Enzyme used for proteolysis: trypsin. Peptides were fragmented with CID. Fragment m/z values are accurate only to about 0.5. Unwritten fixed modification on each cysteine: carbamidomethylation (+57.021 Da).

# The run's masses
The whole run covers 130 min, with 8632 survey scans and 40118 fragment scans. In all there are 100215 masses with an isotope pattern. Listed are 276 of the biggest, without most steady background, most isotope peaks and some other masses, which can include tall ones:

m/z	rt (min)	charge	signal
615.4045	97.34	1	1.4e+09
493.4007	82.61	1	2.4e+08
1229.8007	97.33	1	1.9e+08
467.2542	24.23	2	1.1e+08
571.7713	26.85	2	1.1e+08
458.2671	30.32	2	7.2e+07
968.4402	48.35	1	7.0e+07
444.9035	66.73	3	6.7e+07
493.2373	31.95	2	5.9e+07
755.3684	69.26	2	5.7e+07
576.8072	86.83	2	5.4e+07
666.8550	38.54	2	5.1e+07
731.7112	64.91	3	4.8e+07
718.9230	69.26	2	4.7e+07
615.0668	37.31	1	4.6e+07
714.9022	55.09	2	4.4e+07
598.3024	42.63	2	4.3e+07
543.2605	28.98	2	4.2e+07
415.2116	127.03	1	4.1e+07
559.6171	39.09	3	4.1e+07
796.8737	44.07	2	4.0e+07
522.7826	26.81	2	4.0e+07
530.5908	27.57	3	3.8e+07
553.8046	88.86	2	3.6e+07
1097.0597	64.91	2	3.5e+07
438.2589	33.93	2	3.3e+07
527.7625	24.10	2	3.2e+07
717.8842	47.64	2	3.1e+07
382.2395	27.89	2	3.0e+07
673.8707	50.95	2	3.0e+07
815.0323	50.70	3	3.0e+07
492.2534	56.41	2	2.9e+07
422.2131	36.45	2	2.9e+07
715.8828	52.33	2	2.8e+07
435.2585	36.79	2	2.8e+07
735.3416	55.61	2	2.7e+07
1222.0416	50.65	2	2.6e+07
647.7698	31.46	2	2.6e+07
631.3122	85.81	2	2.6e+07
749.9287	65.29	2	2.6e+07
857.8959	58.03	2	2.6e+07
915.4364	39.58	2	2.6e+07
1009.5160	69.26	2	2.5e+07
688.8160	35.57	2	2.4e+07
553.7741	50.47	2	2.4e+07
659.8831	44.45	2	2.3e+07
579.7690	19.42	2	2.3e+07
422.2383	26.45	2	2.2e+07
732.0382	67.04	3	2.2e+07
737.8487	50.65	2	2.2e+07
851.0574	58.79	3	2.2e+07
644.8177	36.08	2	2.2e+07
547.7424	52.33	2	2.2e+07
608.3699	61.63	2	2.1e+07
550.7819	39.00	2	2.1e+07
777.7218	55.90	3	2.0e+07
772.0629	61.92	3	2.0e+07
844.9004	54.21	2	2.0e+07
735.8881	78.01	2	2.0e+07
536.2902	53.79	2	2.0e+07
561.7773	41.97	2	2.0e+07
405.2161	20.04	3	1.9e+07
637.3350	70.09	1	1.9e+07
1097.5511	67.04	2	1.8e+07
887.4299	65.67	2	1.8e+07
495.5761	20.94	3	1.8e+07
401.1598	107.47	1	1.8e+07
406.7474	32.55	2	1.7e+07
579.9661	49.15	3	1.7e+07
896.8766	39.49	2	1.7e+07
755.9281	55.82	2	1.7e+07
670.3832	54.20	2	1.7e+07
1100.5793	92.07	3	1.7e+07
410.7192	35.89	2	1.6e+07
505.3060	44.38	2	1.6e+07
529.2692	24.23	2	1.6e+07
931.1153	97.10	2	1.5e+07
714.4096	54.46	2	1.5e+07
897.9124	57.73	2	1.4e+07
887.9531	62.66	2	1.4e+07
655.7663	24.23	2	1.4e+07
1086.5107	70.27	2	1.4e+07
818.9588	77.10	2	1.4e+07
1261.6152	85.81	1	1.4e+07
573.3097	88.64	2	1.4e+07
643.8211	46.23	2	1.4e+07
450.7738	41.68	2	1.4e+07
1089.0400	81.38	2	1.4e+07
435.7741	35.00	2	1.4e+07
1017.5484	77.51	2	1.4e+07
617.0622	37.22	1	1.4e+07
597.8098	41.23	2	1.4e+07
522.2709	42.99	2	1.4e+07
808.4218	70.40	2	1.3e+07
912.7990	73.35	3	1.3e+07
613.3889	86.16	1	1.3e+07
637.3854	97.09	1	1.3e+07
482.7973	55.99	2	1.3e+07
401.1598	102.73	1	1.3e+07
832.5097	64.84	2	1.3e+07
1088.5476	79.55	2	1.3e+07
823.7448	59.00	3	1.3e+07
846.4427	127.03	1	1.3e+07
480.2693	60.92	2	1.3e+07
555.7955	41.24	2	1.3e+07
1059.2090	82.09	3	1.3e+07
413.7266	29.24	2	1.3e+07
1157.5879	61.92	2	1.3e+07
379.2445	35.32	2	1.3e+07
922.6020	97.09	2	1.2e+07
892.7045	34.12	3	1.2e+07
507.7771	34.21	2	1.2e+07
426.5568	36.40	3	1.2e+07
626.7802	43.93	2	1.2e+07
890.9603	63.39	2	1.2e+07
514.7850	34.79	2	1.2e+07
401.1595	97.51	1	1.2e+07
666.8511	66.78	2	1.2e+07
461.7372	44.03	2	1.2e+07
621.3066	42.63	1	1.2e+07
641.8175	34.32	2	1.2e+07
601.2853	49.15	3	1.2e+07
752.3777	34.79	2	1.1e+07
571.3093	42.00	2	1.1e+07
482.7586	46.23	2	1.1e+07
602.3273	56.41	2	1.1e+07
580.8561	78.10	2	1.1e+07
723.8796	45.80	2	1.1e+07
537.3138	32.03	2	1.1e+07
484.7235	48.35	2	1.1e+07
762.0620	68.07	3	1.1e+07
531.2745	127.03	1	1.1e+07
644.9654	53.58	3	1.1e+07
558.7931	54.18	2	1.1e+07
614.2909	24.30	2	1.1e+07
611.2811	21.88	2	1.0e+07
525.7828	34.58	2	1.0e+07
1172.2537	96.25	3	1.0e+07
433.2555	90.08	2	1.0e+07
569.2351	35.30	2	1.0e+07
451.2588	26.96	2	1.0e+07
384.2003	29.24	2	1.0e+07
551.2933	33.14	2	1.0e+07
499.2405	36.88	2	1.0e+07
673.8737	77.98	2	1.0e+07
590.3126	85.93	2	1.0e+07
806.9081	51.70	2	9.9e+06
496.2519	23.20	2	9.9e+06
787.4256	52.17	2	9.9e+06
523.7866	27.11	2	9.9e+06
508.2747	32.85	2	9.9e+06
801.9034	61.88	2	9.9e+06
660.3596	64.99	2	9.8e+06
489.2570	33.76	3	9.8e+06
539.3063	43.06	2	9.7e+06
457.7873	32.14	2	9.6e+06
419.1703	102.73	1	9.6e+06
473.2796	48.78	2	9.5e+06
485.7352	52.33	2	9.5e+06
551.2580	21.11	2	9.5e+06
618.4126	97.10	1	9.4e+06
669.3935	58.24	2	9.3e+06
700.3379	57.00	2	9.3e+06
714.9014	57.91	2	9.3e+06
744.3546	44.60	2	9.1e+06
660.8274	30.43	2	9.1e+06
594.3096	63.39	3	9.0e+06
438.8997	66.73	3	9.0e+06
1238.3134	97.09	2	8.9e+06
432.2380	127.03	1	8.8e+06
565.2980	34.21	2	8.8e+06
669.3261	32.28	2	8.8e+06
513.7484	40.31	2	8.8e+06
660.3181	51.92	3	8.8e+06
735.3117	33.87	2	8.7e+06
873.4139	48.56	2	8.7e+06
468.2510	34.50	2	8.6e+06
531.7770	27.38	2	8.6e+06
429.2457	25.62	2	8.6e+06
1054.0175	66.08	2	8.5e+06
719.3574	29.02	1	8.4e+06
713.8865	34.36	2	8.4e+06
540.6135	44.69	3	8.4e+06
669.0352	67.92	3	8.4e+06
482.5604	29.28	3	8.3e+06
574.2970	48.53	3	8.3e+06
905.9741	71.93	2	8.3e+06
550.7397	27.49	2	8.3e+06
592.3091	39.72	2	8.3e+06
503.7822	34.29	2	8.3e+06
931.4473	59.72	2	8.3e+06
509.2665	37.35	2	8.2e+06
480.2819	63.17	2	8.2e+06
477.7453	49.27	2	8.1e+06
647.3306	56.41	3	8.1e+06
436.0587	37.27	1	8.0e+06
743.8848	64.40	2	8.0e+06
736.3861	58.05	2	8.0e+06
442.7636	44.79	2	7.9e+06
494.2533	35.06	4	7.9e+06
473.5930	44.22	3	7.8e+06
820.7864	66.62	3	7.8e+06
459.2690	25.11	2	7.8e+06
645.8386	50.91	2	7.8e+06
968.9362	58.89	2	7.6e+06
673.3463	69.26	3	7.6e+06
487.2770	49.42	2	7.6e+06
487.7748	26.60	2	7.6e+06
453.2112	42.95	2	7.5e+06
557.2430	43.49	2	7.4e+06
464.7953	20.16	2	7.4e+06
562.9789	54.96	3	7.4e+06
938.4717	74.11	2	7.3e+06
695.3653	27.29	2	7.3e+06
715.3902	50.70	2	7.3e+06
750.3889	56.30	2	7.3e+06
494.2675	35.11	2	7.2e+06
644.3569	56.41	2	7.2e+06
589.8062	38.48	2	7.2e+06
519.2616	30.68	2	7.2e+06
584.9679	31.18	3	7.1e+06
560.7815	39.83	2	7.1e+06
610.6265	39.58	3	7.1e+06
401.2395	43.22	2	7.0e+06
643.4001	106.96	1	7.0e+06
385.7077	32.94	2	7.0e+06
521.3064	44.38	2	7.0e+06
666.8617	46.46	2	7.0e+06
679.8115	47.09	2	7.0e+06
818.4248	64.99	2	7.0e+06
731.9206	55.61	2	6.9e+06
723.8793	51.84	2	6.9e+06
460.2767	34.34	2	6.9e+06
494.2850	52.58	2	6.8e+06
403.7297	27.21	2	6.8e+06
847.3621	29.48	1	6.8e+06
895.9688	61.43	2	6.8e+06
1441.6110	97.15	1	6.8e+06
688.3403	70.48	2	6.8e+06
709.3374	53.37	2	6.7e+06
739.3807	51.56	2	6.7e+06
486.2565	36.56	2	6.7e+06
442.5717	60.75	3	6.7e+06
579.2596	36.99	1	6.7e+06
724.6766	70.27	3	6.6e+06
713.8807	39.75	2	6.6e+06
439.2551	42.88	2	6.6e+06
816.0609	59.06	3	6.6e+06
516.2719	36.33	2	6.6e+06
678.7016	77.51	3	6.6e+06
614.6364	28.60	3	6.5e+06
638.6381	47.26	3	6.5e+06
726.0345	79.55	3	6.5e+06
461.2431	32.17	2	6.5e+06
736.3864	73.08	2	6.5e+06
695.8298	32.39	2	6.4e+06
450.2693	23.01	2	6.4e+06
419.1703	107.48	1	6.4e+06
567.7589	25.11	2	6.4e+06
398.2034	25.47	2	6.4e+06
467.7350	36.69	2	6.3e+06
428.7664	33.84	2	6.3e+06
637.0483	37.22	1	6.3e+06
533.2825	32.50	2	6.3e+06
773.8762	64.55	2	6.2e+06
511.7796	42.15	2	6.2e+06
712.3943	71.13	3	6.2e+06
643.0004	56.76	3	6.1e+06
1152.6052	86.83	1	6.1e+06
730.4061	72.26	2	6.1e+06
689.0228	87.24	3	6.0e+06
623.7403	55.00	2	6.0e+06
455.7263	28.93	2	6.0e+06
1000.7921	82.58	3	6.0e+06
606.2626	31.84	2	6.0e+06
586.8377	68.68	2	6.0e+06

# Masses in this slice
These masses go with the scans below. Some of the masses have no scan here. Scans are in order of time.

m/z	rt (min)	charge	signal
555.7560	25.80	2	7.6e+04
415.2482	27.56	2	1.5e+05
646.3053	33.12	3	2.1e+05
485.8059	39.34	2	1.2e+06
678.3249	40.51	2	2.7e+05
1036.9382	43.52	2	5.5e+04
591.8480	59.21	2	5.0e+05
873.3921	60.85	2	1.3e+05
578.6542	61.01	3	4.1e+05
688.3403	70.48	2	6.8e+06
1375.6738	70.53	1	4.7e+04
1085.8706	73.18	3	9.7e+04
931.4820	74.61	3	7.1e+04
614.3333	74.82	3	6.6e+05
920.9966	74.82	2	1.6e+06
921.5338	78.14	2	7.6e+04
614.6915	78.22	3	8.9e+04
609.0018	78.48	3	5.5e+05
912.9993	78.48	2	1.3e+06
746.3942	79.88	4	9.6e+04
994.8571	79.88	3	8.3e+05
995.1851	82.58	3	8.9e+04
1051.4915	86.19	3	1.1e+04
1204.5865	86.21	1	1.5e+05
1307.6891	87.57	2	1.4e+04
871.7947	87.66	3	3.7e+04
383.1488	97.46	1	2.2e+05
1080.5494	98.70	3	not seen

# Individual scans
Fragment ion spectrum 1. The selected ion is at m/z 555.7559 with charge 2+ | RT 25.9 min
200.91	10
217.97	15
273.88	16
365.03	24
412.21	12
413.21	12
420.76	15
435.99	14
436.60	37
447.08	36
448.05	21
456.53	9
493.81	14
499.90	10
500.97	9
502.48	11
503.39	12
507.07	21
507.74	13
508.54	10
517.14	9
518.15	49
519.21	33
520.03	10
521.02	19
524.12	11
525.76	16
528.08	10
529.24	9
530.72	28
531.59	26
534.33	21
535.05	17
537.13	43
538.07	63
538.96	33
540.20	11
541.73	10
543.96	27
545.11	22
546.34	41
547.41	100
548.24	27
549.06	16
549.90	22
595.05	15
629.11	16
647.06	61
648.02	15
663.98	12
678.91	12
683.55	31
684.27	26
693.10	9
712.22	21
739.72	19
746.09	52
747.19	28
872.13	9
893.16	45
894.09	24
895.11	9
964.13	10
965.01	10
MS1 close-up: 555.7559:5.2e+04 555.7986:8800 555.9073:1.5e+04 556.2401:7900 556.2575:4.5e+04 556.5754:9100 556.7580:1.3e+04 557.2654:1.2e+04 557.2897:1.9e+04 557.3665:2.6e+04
What it could be:
1. GCFVEAYHK: very likely
Assignments:
  217.97 b2
  365.03 b3
  447.08 y3
  518.15 y4
  546.34 prec-H2O(2+)
  547.41 prec-NH3(2+)
  629.11 y5-H2O
  647.06 y5
  648.02 y5+i
  663.98 b6
  746.09 y6
  747.19 y6+i
  893.16 y7
  894.09 y7+i
  964.13 b8

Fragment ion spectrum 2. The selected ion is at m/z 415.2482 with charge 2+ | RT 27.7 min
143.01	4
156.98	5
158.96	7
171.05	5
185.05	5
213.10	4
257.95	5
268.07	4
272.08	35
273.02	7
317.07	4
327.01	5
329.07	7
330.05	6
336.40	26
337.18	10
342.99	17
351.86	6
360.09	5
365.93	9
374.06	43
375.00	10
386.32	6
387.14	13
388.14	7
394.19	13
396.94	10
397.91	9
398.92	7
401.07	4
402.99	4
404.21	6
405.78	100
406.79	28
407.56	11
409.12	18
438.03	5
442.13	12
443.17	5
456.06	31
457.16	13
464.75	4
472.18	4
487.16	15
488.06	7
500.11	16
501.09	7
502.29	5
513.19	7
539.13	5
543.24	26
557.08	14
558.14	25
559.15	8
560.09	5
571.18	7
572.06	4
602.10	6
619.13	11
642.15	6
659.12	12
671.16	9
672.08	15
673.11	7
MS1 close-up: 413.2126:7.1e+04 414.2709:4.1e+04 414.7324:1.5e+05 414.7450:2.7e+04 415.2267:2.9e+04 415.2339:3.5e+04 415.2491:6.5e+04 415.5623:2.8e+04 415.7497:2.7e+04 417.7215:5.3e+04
What it could be:
1. SAIALGAAR: very likely
Assignments:
  156.98 y1-H2O
  158.96 b2
  272.08 b3
  317.07 y3
  336.40 y7(2+)
  342.99 b4
  374.06 y4
  375.00 y4+i
  405.78 prec-H2O(2+)
  438.03 b5-H2O
  456.06 b5
  457.16 b5+i
  487.16 y5
  488.06 y5+i
  513.19 b6
  558.14 y6
  559.15 y6+i
  671.16 y7

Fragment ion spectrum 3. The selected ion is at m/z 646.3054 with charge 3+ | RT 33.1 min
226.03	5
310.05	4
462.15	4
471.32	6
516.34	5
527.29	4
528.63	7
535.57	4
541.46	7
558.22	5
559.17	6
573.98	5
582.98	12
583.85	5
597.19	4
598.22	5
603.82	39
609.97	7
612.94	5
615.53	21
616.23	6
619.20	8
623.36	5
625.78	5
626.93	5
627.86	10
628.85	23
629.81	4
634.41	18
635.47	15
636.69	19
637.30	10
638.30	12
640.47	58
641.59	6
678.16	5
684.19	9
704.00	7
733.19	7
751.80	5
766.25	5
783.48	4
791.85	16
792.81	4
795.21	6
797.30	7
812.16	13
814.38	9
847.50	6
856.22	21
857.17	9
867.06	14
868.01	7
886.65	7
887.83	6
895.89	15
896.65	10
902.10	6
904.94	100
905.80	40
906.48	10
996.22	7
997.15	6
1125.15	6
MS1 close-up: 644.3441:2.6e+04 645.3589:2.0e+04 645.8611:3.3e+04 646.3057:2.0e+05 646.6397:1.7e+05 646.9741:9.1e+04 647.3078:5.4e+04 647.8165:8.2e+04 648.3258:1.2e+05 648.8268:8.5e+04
What it could be:
1. KPEEVTKEEYCSFYK: near certain
Assignments:
  226.03 b2
  310.05 y2
  535.57 b9(2+)
  582.98 b5
  583.85 b5+i
  603.82 y14(3+)
  640.47 prec-H2O(3+)
  684.19 b6
  704.00 y5
  791.85 y12(2+)
  812.16 b7
  814.38 b13(2+)
  856.22 y13(2+)
  867.06 y6
  868.01 y6+i
  895.89 b14(2+) or y14-H2O(2+)
  904.94 y14(2+)
  996.22 y7
  1125.15 y8

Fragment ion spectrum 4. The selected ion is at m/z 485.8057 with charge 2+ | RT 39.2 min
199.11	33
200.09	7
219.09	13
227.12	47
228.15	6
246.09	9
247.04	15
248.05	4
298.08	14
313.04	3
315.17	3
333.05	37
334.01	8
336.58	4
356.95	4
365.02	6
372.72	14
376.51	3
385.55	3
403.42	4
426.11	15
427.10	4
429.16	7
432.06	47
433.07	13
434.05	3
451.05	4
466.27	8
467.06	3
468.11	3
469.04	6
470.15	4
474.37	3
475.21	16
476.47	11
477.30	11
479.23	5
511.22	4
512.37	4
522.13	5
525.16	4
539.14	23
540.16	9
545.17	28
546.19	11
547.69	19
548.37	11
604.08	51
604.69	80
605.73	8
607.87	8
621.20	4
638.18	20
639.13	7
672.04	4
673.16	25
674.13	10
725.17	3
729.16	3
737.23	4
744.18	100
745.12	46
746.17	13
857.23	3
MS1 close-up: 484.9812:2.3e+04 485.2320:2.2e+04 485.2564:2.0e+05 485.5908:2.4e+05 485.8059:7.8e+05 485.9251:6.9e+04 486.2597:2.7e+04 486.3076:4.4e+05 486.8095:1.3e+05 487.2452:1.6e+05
What it could be:
1. ILAQIVSAR: near certain
Assignments:
  199.11 a2
  227.12 b2
  246.09 y2
  298.08 b3
  333.05 y3
  372.72 y7(2+)
  426.11 b4
  427.10 b4+i
  429.16 y8(2+)
  432.06 y4
  433.07 y4+i
  476.47 prec-H2O(2+)
  511.22 a5
  522.13 b5-NH3
  539.14 b5
  540.16 b5+i
  545.17 y5
  546.19 y5+i
  621.20 b6-NH3
  638.18 b6
  639.13 b6+i
  673.16 y6
  674.13 y6+i
  744.18 y7
  745.12 y7+i

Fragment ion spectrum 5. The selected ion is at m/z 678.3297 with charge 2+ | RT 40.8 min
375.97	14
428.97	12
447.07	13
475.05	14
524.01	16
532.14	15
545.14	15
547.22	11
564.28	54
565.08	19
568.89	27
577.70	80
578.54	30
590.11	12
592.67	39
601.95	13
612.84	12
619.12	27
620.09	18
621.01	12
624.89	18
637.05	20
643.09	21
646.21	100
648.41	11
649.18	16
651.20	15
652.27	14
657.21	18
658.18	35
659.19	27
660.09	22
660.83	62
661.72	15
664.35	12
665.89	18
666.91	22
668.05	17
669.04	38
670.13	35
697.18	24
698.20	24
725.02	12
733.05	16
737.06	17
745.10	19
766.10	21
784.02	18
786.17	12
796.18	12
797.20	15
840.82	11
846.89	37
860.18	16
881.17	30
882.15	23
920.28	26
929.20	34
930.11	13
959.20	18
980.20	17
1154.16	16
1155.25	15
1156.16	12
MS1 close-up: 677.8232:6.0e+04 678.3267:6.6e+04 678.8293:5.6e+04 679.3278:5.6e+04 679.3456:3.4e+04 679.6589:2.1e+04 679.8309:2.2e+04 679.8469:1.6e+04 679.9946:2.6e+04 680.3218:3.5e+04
What it could be:
1. VEM(ox)VDFSGGGITK: near certain
Assignments:
  375.97 b3
  447.07 a4
  475.05 b4 or y5
  532.14 y6
  564.28 y11(2+)
  590.11 b5
  619.12 y7
  669.04 prec-H2O(2+)
  737.06 b6
  766.10 y8
  881.17 y9 or b8
  920.28 b9-H2O
  980.20 y10

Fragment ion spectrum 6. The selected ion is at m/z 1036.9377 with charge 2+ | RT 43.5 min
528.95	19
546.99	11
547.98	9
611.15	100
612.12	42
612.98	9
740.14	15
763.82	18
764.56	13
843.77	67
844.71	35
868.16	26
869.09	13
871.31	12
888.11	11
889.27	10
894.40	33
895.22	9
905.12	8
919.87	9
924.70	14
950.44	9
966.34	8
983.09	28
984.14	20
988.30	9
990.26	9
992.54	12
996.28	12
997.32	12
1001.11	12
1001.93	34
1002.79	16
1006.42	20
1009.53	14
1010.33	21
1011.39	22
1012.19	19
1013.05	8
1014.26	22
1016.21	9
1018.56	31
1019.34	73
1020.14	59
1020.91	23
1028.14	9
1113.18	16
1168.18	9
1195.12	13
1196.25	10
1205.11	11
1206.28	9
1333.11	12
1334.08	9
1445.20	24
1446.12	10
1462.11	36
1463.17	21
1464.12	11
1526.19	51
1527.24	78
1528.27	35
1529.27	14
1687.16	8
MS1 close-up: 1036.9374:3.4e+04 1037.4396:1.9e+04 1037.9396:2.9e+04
What it could be:
1. GDITCPTCNADQEPGFYK: near certain
Assignments:
  528.95 b5-H2O
  546.99 b5
  611.15 y5
  612.12 y5+i
  740.14 y6
  763.82 y13(2+)
  843.77 y14(2+)
  868.16 y7
  869.09 y7+i
  894.40 y15(2+)
  905.12 b8
  983.09 y8
  984.14 y8+i
  1001.11 b9-H2O
  1019.34 b9
  1168.18 y10
  1205.11 b11
  1206.28 b11+i
  1333.11 b12
  1334.08 b12+i
  1445.20 b13-NH3
  1446.12 b13-NH3+i
  1462.11 b13
  1463.17 b13+i
  1526.19 y13

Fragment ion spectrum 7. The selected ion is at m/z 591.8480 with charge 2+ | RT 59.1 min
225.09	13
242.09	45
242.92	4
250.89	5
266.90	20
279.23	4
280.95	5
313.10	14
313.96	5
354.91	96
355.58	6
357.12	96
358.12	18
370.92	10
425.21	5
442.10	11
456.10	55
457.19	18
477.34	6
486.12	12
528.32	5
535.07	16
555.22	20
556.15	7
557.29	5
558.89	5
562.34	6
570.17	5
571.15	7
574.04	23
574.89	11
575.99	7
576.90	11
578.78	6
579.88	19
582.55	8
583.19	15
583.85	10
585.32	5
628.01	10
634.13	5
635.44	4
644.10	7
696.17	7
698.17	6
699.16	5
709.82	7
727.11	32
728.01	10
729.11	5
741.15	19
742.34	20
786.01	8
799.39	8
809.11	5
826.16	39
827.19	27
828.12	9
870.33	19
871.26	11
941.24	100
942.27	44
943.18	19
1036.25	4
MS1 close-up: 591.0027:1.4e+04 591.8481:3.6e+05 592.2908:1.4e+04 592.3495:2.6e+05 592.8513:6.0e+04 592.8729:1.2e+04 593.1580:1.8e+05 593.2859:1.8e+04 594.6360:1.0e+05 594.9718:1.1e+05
What it could be:
1. LQAEWVVPLK: near certain
Assignments:
  225.09 b2-NH3
  242.09 b2 or y2-H2O
  313.10 b3
  357.12 y3
  358.12 y3+i
  425.21 b4-NH3
  442.10 b4
  456.10 y4
  457.19 y4+i
  535.07 y9(2+)
  555.22 y5
  556.15 y5+i
  628.01 b5
  727.11 b6
  728.01 b6+i
  741.15 y6
  809.11 b7-NH3
  826.16 b7
  870.33 y7
  871.26 y7+i
  941.24 y8
  942.27 y8+i
  1036.25 b9

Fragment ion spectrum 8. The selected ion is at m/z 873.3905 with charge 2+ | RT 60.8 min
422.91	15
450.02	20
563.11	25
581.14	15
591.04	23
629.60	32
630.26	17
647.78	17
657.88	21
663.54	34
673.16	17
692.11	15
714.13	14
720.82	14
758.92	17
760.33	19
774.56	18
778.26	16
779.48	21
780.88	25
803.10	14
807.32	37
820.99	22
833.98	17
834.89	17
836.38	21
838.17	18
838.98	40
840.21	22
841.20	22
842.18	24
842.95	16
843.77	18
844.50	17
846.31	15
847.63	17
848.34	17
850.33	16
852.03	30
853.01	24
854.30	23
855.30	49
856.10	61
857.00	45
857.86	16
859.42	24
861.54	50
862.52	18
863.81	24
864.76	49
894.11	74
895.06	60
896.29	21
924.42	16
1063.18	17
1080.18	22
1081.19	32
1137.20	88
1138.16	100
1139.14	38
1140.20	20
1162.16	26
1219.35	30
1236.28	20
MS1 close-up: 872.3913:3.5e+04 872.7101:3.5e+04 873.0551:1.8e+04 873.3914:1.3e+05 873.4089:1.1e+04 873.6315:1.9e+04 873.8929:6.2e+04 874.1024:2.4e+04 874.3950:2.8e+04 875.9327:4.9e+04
What it could be:
1. YGSDSVGWSDEIQFR: near certain
Assignments:
  422.91 b4
  450.02 y3
  563.11 y4
  581.14 a6
  591.04 b6-H2O
  692.11 y5
  807.32 y6
  833.98 b8-H2O
  852.03 b8
  894.11 y7
  1063.18 y8-NH3
  1080.18 y8
  1137.20 y9
  1219.35 y10-NH3
  1236.28 y10

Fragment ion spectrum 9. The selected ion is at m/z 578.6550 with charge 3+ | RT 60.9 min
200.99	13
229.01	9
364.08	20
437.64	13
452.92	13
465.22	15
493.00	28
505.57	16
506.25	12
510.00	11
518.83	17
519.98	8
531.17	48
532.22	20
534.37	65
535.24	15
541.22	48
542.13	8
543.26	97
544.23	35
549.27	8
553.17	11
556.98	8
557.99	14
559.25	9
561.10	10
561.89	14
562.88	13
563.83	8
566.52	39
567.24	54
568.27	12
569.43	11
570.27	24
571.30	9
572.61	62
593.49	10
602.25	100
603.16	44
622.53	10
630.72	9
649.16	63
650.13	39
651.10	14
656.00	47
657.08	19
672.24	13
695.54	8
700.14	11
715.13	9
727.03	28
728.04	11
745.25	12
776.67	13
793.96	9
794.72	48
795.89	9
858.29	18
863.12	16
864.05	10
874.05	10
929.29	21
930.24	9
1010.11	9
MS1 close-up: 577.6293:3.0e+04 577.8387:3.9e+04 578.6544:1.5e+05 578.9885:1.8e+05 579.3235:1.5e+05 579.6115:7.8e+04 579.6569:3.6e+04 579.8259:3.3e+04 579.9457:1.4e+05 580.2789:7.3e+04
What it could be:
1. KFPYIPGTDLAGEVVK: near certain
Assignments:
  452.92 b8(2+)
  531.17 y5
  532.22 y5+i
  543.26 y11(2+)
  567.24 b10(2+)
  572.61 prec-H2O(3+)
  602.25 y6
  603.16 y6+i
  630.72 b12(2+)
  649.16 b5
  695.54 b13(2+)
  715.13 y7
  745.25 b14(2+)
  794.72 b15(2+)

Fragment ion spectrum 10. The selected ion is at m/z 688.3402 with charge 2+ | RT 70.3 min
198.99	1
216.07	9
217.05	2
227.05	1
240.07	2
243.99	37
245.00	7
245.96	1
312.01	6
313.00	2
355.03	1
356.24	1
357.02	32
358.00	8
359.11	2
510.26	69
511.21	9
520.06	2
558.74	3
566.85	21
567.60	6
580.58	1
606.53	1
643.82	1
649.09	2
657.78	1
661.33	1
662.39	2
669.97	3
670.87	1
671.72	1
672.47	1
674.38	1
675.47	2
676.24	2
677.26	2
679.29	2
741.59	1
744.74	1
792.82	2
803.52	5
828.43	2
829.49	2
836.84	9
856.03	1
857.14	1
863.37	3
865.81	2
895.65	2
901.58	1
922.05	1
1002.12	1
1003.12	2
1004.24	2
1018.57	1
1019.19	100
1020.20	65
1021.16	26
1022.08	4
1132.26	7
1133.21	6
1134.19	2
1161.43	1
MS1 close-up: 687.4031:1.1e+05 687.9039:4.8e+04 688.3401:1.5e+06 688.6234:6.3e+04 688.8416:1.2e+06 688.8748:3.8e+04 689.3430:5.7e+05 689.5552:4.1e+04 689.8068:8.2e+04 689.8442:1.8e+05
What it could be:
1. GWIPCLEFEPK: near certain
Assignments:
  216.07 a2
  243.99 y2 or b2
  357.02 b3
  358.00 b3+i
  510.26 y8(2+)
  566.85 y9(2+)
  649.09 y5
  1019.19 y8
  1020.20 y8+i

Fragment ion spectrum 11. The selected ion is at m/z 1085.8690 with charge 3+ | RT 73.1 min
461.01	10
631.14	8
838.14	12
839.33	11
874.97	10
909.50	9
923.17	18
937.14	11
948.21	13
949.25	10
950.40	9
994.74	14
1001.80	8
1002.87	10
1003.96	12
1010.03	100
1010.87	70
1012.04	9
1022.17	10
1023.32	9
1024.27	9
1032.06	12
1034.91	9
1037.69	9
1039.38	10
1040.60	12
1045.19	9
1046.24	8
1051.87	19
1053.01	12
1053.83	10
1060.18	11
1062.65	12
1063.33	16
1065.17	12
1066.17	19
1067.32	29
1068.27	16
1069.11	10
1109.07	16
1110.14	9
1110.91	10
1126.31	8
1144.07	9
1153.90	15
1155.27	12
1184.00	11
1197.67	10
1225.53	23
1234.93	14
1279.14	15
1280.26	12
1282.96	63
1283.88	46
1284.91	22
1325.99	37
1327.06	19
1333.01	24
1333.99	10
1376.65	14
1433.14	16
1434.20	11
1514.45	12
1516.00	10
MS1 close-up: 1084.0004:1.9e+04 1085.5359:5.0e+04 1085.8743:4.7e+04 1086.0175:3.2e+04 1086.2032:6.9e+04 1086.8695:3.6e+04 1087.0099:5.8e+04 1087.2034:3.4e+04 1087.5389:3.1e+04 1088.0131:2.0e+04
What it could be:
1. IIYGGSVN(deam)GGNCAELAKEEDIDGFLVGGASLK at M+1: likely
Assignments:
  874.97 y17(2+)
  1010.03 y30(3+)
  1153.90 b22(2+)
  1225.53 y24(2+)
  1282.96 y25(2+)
  1333.01 y26(2+)
  1376.65 b14-NH3 or y27(2+)
  1433.14 y29(2+)

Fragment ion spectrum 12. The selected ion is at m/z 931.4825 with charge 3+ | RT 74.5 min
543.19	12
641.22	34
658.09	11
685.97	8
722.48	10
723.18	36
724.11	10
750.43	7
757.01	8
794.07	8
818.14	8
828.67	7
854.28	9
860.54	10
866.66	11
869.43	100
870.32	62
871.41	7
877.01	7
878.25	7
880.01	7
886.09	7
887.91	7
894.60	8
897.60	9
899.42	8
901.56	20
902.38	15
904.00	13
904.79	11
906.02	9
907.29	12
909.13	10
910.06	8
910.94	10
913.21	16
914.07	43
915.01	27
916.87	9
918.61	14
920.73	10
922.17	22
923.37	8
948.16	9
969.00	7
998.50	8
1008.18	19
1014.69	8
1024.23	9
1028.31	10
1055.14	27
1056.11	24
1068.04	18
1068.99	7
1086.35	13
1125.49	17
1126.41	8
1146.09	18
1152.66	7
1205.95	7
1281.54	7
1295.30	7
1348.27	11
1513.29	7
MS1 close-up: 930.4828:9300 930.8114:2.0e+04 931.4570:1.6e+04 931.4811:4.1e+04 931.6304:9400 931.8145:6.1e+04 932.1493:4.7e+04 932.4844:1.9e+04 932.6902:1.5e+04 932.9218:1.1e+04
What it could be:
1. ALQTEDPNWPPVYPVGPIIQSAQSGK: very likely
Assignments:
  543.19 b5
  641.22 y13(2+)
  658.09 b6
  723.18 y14(2+)
  818.14 y8
  854.28 b15(2+)
  869.43 y17(2+)
  1028.31 y10
  1055.14 b9
  1068.04 y20(2+)
  1125.49 y21(2+)
  1281.54 y13
  1348.27 b12

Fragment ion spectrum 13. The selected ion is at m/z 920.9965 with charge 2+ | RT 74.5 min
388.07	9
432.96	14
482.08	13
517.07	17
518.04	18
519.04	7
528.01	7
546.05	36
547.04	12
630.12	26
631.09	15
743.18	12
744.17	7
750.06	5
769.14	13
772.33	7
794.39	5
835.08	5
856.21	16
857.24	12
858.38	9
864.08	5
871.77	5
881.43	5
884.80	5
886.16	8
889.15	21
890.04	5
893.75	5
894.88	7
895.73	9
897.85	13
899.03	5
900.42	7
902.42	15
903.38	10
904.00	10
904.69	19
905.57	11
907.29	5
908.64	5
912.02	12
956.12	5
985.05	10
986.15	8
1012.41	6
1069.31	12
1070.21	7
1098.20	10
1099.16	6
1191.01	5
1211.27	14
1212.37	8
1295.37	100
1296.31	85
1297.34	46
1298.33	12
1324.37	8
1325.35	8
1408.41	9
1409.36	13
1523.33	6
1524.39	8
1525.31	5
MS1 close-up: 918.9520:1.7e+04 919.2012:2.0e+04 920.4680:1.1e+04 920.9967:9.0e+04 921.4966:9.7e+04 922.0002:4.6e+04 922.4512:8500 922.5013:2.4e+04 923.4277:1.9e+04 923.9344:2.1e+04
What it could be:
1. M(ox)VADLPEGGVLLLENVR: near certain
Assignments:
  388.07 y3
  432.96 b4
  517.07 y4
  518.04 a5
  528.01 b5-H2O
  546.05 b5
  547.04 b5+i
  630.12 y5
  743.18 y6
  856.21 y7
  886.16 b9
  912.02 prec-H2O(2+)
  1012.41 y9
  1069.31 y10
  1070.21 y10+i
  1098.20 b11
  1099.16 b11+i
  1211.27 b12
  1212.37 b12+i
  1295.37 y12
  1296.31 y12+i
  1324.37 b13
  1325.35 b13+i

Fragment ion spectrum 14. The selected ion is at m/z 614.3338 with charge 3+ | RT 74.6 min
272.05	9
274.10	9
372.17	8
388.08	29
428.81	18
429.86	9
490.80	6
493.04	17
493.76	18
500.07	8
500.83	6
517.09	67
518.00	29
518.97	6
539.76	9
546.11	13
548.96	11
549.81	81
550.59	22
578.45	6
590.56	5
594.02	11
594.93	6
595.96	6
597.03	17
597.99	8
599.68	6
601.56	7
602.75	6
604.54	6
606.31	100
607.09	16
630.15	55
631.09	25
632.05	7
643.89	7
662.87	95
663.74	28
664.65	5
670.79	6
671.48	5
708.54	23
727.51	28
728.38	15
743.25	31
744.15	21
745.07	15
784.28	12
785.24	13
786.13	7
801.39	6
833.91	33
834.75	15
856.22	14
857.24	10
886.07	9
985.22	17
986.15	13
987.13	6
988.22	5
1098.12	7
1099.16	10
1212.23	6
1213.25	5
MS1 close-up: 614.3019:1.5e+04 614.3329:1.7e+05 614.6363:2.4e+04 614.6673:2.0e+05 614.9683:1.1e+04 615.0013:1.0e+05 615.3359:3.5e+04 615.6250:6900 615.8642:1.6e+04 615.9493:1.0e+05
Same neutral mass as scan 13, in a different charge state and at about the same time. The peaks in common include that scan's b5, y3, y4, y5, y6 and y7.
What it could be:
1. M(ox)VADLPEGGVLLLENVR: near certain
Assignments:
  274.10 y2
  372.17 y6(2+)
  388.08 y3
  428.81 y7(2+)
  493.04 b10(2+)
  500.07 y4-NH3
  517.09 y4
  518.00 y4+i
  546.11 b5
  549.81 b11(2+)
  599.68 y11(2+)
  606.31 b12(2+)
  630.15 y5
  631.09 y5+i
  662.87 b13(2+)
  727.51 b14(2+)
  743.25 y6
  784.28 b15(2+)
  833.91 b16(2+)
  856.22 y7
  857.24 y7+i
  985.22 b10
  986.15 b10+i

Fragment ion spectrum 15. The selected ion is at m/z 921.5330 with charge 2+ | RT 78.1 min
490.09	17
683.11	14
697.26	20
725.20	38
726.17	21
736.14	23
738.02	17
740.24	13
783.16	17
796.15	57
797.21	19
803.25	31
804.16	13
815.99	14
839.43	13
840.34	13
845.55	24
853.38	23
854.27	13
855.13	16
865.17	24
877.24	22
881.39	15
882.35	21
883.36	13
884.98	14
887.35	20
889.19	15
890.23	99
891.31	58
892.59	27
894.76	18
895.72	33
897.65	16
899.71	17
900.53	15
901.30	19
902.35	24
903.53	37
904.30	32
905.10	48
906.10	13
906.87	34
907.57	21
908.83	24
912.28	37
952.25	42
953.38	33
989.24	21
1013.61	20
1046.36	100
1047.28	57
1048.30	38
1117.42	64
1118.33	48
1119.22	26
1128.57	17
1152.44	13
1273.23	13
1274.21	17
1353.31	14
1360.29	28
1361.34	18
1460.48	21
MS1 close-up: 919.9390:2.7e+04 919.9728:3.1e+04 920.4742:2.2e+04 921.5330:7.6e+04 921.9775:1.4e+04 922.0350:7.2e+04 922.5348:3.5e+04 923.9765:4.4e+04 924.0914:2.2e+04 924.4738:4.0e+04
What it could be:
1. VIGIVSGVAGVSDVVETLK: very likely
Assignments:
  490.09 y4
  697.26 a8
  725.20 b8
  726.17 b8+i
  796.15 b9
  797.21 b9+i
  803.25 y7
  804.16 y7+i
  853.38 b10
  854.27 b10+i
  890.23 y8
  891.31 y8+i
  912.28 prec-H2O(2+)
  952.25 b11
  953.38 b11+i
  989.24 y9
  1046.36 y10
  1047.28 y10+i
  1117.42 y11
  1118.33 y11+i

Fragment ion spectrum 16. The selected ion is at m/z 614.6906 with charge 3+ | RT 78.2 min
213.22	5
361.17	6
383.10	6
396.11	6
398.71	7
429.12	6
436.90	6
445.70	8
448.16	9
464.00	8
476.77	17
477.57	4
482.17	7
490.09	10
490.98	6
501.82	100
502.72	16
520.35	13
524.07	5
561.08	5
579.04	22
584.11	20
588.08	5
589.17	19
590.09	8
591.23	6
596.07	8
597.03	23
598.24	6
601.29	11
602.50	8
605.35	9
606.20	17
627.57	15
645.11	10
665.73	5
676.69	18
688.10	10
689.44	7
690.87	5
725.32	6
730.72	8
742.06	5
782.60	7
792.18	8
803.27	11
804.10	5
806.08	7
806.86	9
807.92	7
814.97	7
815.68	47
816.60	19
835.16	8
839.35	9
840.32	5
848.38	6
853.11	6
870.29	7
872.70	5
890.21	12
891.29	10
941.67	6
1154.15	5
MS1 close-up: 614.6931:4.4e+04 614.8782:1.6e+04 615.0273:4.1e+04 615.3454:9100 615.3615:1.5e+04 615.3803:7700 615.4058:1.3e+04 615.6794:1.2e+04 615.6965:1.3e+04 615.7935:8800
The same neutral mass as scan 15, at another charge and at about the same time. Shared peaks include scan 15's b8, y4, y7 and y8.
What it could be:
1. VIGIVSGVAGVSDVVETLK: near certain
Assignments:
  361.17 y3
  383.10 b4
  398.71 b9(2+)
  445.70 y8(2+)
  476.77 b11(2+)
  482.17 b5
  490.09 y4
  520.35 b12(2+)
  589.17 y5
  590.09 y5+i
  627.57 b14(2+)
  676.69 b15(2+)
  725.32 b8
  730.72 y15(2+)
  792.18 b17(2+)
  803.27 y7
  804.10 y7+i
  815.68 y17(2+)
  839.35 b18-H2O(2+)
  848.38 b18(2+)
  890.21 y8

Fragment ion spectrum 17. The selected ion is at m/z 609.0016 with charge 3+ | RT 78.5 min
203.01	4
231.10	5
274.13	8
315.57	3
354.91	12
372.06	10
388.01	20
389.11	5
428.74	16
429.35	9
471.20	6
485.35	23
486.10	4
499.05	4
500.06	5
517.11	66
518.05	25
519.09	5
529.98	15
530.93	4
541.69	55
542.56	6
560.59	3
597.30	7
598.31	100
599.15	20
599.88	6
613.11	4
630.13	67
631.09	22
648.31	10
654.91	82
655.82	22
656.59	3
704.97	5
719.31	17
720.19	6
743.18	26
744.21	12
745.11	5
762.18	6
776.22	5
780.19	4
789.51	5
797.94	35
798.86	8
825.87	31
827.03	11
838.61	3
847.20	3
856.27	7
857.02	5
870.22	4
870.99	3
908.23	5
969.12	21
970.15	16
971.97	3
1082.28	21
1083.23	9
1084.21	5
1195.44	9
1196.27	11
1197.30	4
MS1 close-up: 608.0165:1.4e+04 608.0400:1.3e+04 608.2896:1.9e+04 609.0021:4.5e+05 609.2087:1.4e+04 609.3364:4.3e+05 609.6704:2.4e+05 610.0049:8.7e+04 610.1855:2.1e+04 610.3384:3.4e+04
Relative to scan 13, the neutral mass is about 16.00 Da lighter. Recurring here: that scan's y3, y4, y5, y6 and y7. Moved by the same mass: that scan's b5 to 529.98, b9 to 870.22, b11 to 1082.28, b12 to 1195.44.
What it could be:
1. MVADLPEGGVLLLENVR: near certain
Assignments:
  315.57 y5(2+)
  372.06 y6(2+)
  388.01 y3
  389.11 y3+i
  428.74 y7(2+)
  485.35 b10(2+)
  499.05 y4-H2O
  500.06 y4-NH3
  517.11 y4
  518.05 y4+i
  529.98 b5
  530.93 b5+i
  541.69 b11(2+)
  598.31 b12(2+)
  599.88 y11(2+)
  613.11 y5-NH3
  630.13 y5
  631.09 y5+i
  648.31 y12(2+)
  654.91 b13(2+)
  704.97 y13(2+)
  719.31 b14(2+)
  743.18 y6
  744.21 y6+i
  762.18 y14(2+)
  776.22 b15(2+)
  797.94 y15(2+)
  825.87 b16(2+)
  847.20 y16(2+)
  856.27 y7
  870.22 b9
  969.12 b10
  970.15 b10+i
  1082.28 b11
  1083.23 b11+i
  1195.44 b12

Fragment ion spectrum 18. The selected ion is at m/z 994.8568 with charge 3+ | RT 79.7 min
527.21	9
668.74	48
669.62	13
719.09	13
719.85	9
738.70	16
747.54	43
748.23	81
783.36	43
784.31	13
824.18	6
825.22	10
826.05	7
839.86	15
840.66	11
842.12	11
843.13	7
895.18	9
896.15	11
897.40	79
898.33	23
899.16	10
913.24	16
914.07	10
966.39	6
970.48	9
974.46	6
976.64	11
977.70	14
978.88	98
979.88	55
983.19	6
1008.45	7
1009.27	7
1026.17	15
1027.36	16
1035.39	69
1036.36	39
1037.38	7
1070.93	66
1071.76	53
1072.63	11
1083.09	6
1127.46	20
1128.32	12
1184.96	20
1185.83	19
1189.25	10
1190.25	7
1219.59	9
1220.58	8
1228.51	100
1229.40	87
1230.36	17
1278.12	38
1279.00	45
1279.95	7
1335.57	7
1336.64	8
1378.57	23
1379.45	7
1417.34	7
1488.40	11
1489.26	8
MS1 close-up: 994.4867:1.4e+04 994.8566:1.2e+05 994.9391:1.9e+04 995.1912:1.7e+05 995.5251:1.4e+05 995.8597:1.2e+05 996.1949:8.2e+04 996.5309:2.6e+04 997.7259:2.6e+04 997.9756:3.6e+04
What it could be:
1. LNSLVSDLALYDIAGTPGVAADVSHINTR: near certain
Assignments:
  527.21 b5
  748.23 y15(2+)
  783.36 y16(2+)
  824.18 b16(2+)
  839.86 y17(2+)
  897.40 y18(2+)
  978.88 y19(2+)
  1008.45 b10-H2O
  1035.39 y20(2+)
  1070.93 y21(2+)
  1127.46 y22(2+)
  1184.96 y23(2+)
  1219.59 y24-H2O(2+)
  1228.51 y24(2+)
  1278.12 y25(2+)
  1336.64 y13
  1378.57 y27(2+)

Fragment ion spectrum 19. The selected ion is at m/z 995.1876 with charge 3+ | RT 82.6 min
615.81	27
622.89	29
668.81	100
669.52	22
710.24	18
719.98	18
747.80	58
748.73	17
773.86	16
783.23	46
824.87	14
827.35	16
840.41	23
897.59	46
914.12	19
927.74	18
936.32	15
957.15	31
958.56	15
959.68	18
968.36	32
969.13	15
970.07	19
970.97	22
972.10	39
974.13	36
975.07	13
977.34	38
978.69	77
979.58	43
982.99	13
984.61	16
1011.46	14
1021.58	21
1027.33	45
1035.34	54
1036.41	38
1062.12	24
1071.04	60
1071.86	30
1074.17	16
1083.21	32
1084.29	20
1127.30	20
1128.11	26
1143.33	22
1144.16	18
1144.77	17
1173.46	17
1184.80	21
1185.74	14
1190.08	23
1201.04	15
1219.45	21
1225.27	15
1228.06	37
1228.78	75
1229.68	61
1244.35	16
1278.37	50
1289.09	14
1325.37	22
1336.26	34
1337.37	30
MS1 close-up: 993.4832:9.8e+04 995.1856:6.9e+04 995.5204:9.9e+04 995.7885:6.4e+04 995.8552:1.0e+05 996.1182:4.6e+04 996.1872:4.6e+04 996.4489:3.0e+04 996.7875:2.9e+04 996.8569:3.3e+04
Compared with scan 18, this peptide measures about 0.99 Da heavier. Shared peaks include scan 18's y18(2+), y19(2+), y20(2+), y21(2+), y22(2+), y23(2+), y24(2+) and y25(2+).
What it could be:
1. LN(deam)SLVSDLALYDIAGTPGVAADVSHINTR: likely
2. LNSLVSDLALYDIAGTPGVAADVSHINTR at M+1: long shot
Assignments, assuming the first:
  668.81 y13(2+)
  747.80 y15(2+)
  773.86 b15(2+)
  783.23 y16(2+)
  897.59 y18(2+)
  914.12 b9
  977.34 b20-H2O(2+)
  978.69 y19(2+)
  1027.33 b10
  1035.34 y20(2+)
  1071.04 y21(2+)
  1083.21 y10
  1084.29 y10+i
  1127.30 y22(2+)
  1173.46 b11-NH3
  1184.80 y23(2+)
  1228.78 y24(2+)
  1278.37 y25(2+)
  1336.26 y13
  1337.37 y13+i

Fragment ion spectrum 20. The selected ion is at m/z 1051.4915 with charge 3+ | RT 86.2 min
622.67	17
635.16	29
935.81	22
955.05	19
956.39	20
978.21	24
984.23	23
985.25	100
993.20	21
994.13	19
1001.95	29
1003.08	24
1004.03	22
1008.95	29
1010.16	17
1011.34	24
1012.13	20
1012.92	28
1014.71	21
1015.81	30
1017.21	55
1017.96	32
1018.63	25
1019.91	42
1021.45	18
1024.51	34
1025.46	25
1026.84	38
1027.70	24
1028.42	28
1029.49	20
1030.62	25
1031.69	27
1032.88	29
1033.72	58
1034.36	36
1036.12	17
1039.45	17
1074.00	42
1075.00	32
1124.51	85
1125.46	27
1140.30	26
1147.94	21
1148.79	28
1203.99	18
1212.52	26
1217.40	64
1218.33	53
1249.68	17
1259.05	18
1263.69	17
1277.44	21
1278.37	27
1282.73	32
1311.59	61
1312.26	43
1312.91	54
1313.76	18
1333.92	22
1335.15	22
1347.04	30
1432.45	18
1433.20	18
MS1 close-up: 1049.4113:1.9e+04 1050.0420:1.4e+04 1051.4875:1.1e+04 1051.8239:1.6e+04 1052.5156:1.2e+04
What it could be:
1. SSLGDEEWTLYEQVAVAAMDCHSLNVAR at M+1: very likely
Assignments:
  935.81 y17(2+)
  956.39 y8
  1017.96 y18(2+)
  1074.00 y19(2+)
  1124.51 y20(2+)
  1217.40 y21(2+)
  1347.04 b24(2+) or y23(2+)

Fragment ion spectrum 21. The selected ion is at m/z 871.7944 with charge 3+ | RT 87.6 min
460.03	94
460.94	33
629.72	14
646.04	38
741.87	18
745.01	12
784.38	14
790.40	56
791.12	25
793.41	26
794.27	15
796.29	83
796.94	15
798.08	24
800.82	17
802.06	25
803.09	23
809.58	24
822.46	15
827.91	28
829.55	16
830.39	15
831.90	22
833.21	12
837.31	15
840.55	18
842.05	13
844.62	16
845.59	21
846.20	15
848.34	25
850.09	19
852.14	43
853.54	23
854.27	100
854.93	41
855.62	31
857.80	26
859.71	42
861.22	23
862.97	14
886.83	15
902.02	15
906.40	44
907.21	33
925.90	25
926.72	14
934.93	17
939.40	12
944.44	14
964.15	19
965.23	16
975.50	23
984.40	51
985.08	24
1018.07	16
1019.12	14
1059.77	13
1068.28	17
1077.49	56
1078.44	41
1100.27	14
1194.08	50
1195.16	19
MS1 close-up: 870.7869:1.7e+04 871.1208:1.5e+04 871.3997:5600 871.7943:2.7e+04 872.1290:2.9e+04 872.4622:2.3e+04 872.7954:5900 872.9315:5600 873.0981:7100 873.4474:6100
What it could be:
1. LLPTSTSEGDVIIGVLDTGVWPESK: very likely
Assignments:
  460.03 y4
  460.94 y4+i
  646.04 y5
  741.87 b15(2+)
  745.01 y6
  802.06 y7
  855.62 b17(2+)
  906.40 b18(2+)
  934.93 b19(2+)
  975.50 b20-H2O(2+)
  984.40 b20(2+)
  1018.07 y9
  1077.49 b21(2+)
  1100.27 b11
  1194.08 y23(2+)

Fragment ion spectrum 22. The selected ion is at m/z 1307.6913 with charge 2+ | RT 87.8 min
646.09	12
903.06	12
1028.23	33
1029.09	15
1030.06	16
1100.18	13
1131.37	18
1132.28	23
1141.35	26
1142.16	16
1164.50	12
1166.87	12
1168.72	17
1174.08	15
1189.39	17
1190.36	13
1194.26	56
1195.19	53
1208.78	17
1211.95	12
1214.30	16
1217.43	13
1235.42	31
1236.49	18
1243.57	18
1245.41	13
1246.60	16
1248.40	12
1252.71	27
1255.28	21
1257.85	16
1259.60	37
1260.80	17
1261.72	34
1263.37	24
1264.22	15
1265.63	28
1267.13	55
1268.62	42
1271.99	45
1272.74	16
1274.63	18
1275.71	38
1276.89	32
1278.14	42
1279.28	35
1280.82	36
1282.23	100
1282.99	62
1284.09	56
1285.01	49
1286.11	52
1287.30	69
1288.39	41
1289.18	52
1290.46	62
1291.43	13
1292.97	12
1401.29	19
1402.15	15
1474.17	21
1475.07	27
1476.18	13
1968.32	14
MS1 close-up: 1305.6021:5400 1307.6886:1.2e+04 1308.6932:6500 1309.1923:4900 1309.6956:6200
What it could be:
1. LLPTSTSEGDVIIGVLDTGVWPESK at M+1: long shot
2. SVVVYAAPPAGEEVNTGLTILDRDK: long shot
Assignments, assuming the first:
  646.09 y5
  1131.37 y10
  1194.26 y23(2+)

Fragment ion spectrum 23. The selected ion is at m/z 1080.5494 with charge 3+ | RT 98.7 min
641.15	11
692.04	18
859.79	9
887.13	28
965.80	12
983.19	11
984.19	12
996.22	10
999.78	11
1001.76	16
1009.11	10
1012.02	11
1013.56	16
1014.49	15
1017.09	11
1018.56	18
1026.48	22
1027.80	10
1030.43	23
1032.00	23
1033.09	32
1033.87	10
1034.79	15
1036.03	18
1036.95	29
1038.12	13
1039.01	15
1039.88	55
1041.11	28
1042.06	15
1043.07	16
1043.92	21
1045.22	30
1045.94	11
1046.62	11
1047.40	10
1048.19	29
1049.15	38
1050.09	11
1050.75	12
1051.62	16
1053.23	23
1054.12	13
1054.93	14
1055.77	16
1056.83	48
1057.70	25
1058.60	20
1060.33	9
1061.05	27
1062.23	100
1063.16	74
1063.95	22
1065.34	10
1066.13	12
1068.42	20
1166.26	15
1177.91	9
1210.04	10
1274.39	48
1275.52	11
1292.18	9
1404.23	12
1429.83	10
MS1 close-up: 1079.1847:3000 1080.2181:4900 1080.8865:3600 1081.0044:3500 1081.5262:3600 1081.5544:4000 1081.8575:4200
What it could be:
1. VKPIETDSIVFTGLTNELLEMSEPLTSSTS at M+1: toss-up
Assignments:
  1036.03 b19(2+)
  1166.26 b21(2+)
  1274.39 b23(2+)
  1429.83 b26(2+)

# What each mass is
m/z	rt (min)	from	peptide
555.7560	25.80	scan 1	GCFVEAYHK
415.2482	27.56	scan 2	SAIALGAAR
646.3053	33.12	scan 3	KPEEVTKEEYCSFYK
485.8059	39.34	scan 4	ILAQIVSAR
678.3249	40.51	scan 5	VEM(ox)VDFSGGGITK
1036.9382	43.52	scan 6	GDITCPTCNADQEPGFYK
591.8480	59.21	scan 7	LQAEWVVPLK
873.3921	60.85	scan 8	YGSDSVGWSDEIQFR
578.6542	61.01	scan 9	KFPYIPGTDLAGEVVK
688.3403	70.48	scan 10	GWIPCLEFEPK
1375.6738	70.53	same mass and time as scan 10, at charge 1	GWIPCLEFEPK
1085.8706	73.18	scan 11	IIYGGSVN(deam)GGNCAELAKEEDIDGFLVGGASLK at M+1 (uncertain)
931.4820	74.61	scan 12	ALQTEDPNWPPVYPVGPIIQSAQSGK
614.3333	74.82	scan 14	M(ox)VADLPEGGVLLLENVR
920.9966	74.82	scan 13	M(ox)VADLPEGGVLLLENVR
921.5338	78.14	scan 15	VIGIVSGVAGVSDVVETLK
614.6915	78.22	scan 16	VIGIVSGVAGVSDVVETLK
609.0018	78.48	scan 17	MVADLPEGGVLLLENVR
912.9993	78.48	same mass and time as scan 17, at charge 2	MVADLPEGGVLLLENVR
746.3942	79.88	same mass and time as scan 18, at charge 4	LNSLVSDLALYDIAGTPGVAADVSHINTR
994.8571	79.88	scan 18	LNSLVSDLALYDIAGTPGVAADVSHINTR
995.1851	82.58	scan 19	LN(deam)SLVSDLALYDIAGTPGVAADVSHINTR (uncertain)
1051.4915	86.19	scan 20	SSLGDEEWTLYEQVAVAAMDCHSLNVAR at M+1
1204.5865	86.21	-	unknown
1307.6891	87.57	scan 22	LLPTSTSEGDVIIGVLDTGVWPESK at M+1 (only a guess)
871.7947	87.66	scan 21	LLPTSTSEGDVIIGVLDTGVWPESK
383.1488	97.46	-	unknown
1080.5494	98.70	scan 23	VKPIETDSIVFTGLTNELLEMSEPLTSSTS at M+1 (uncertain)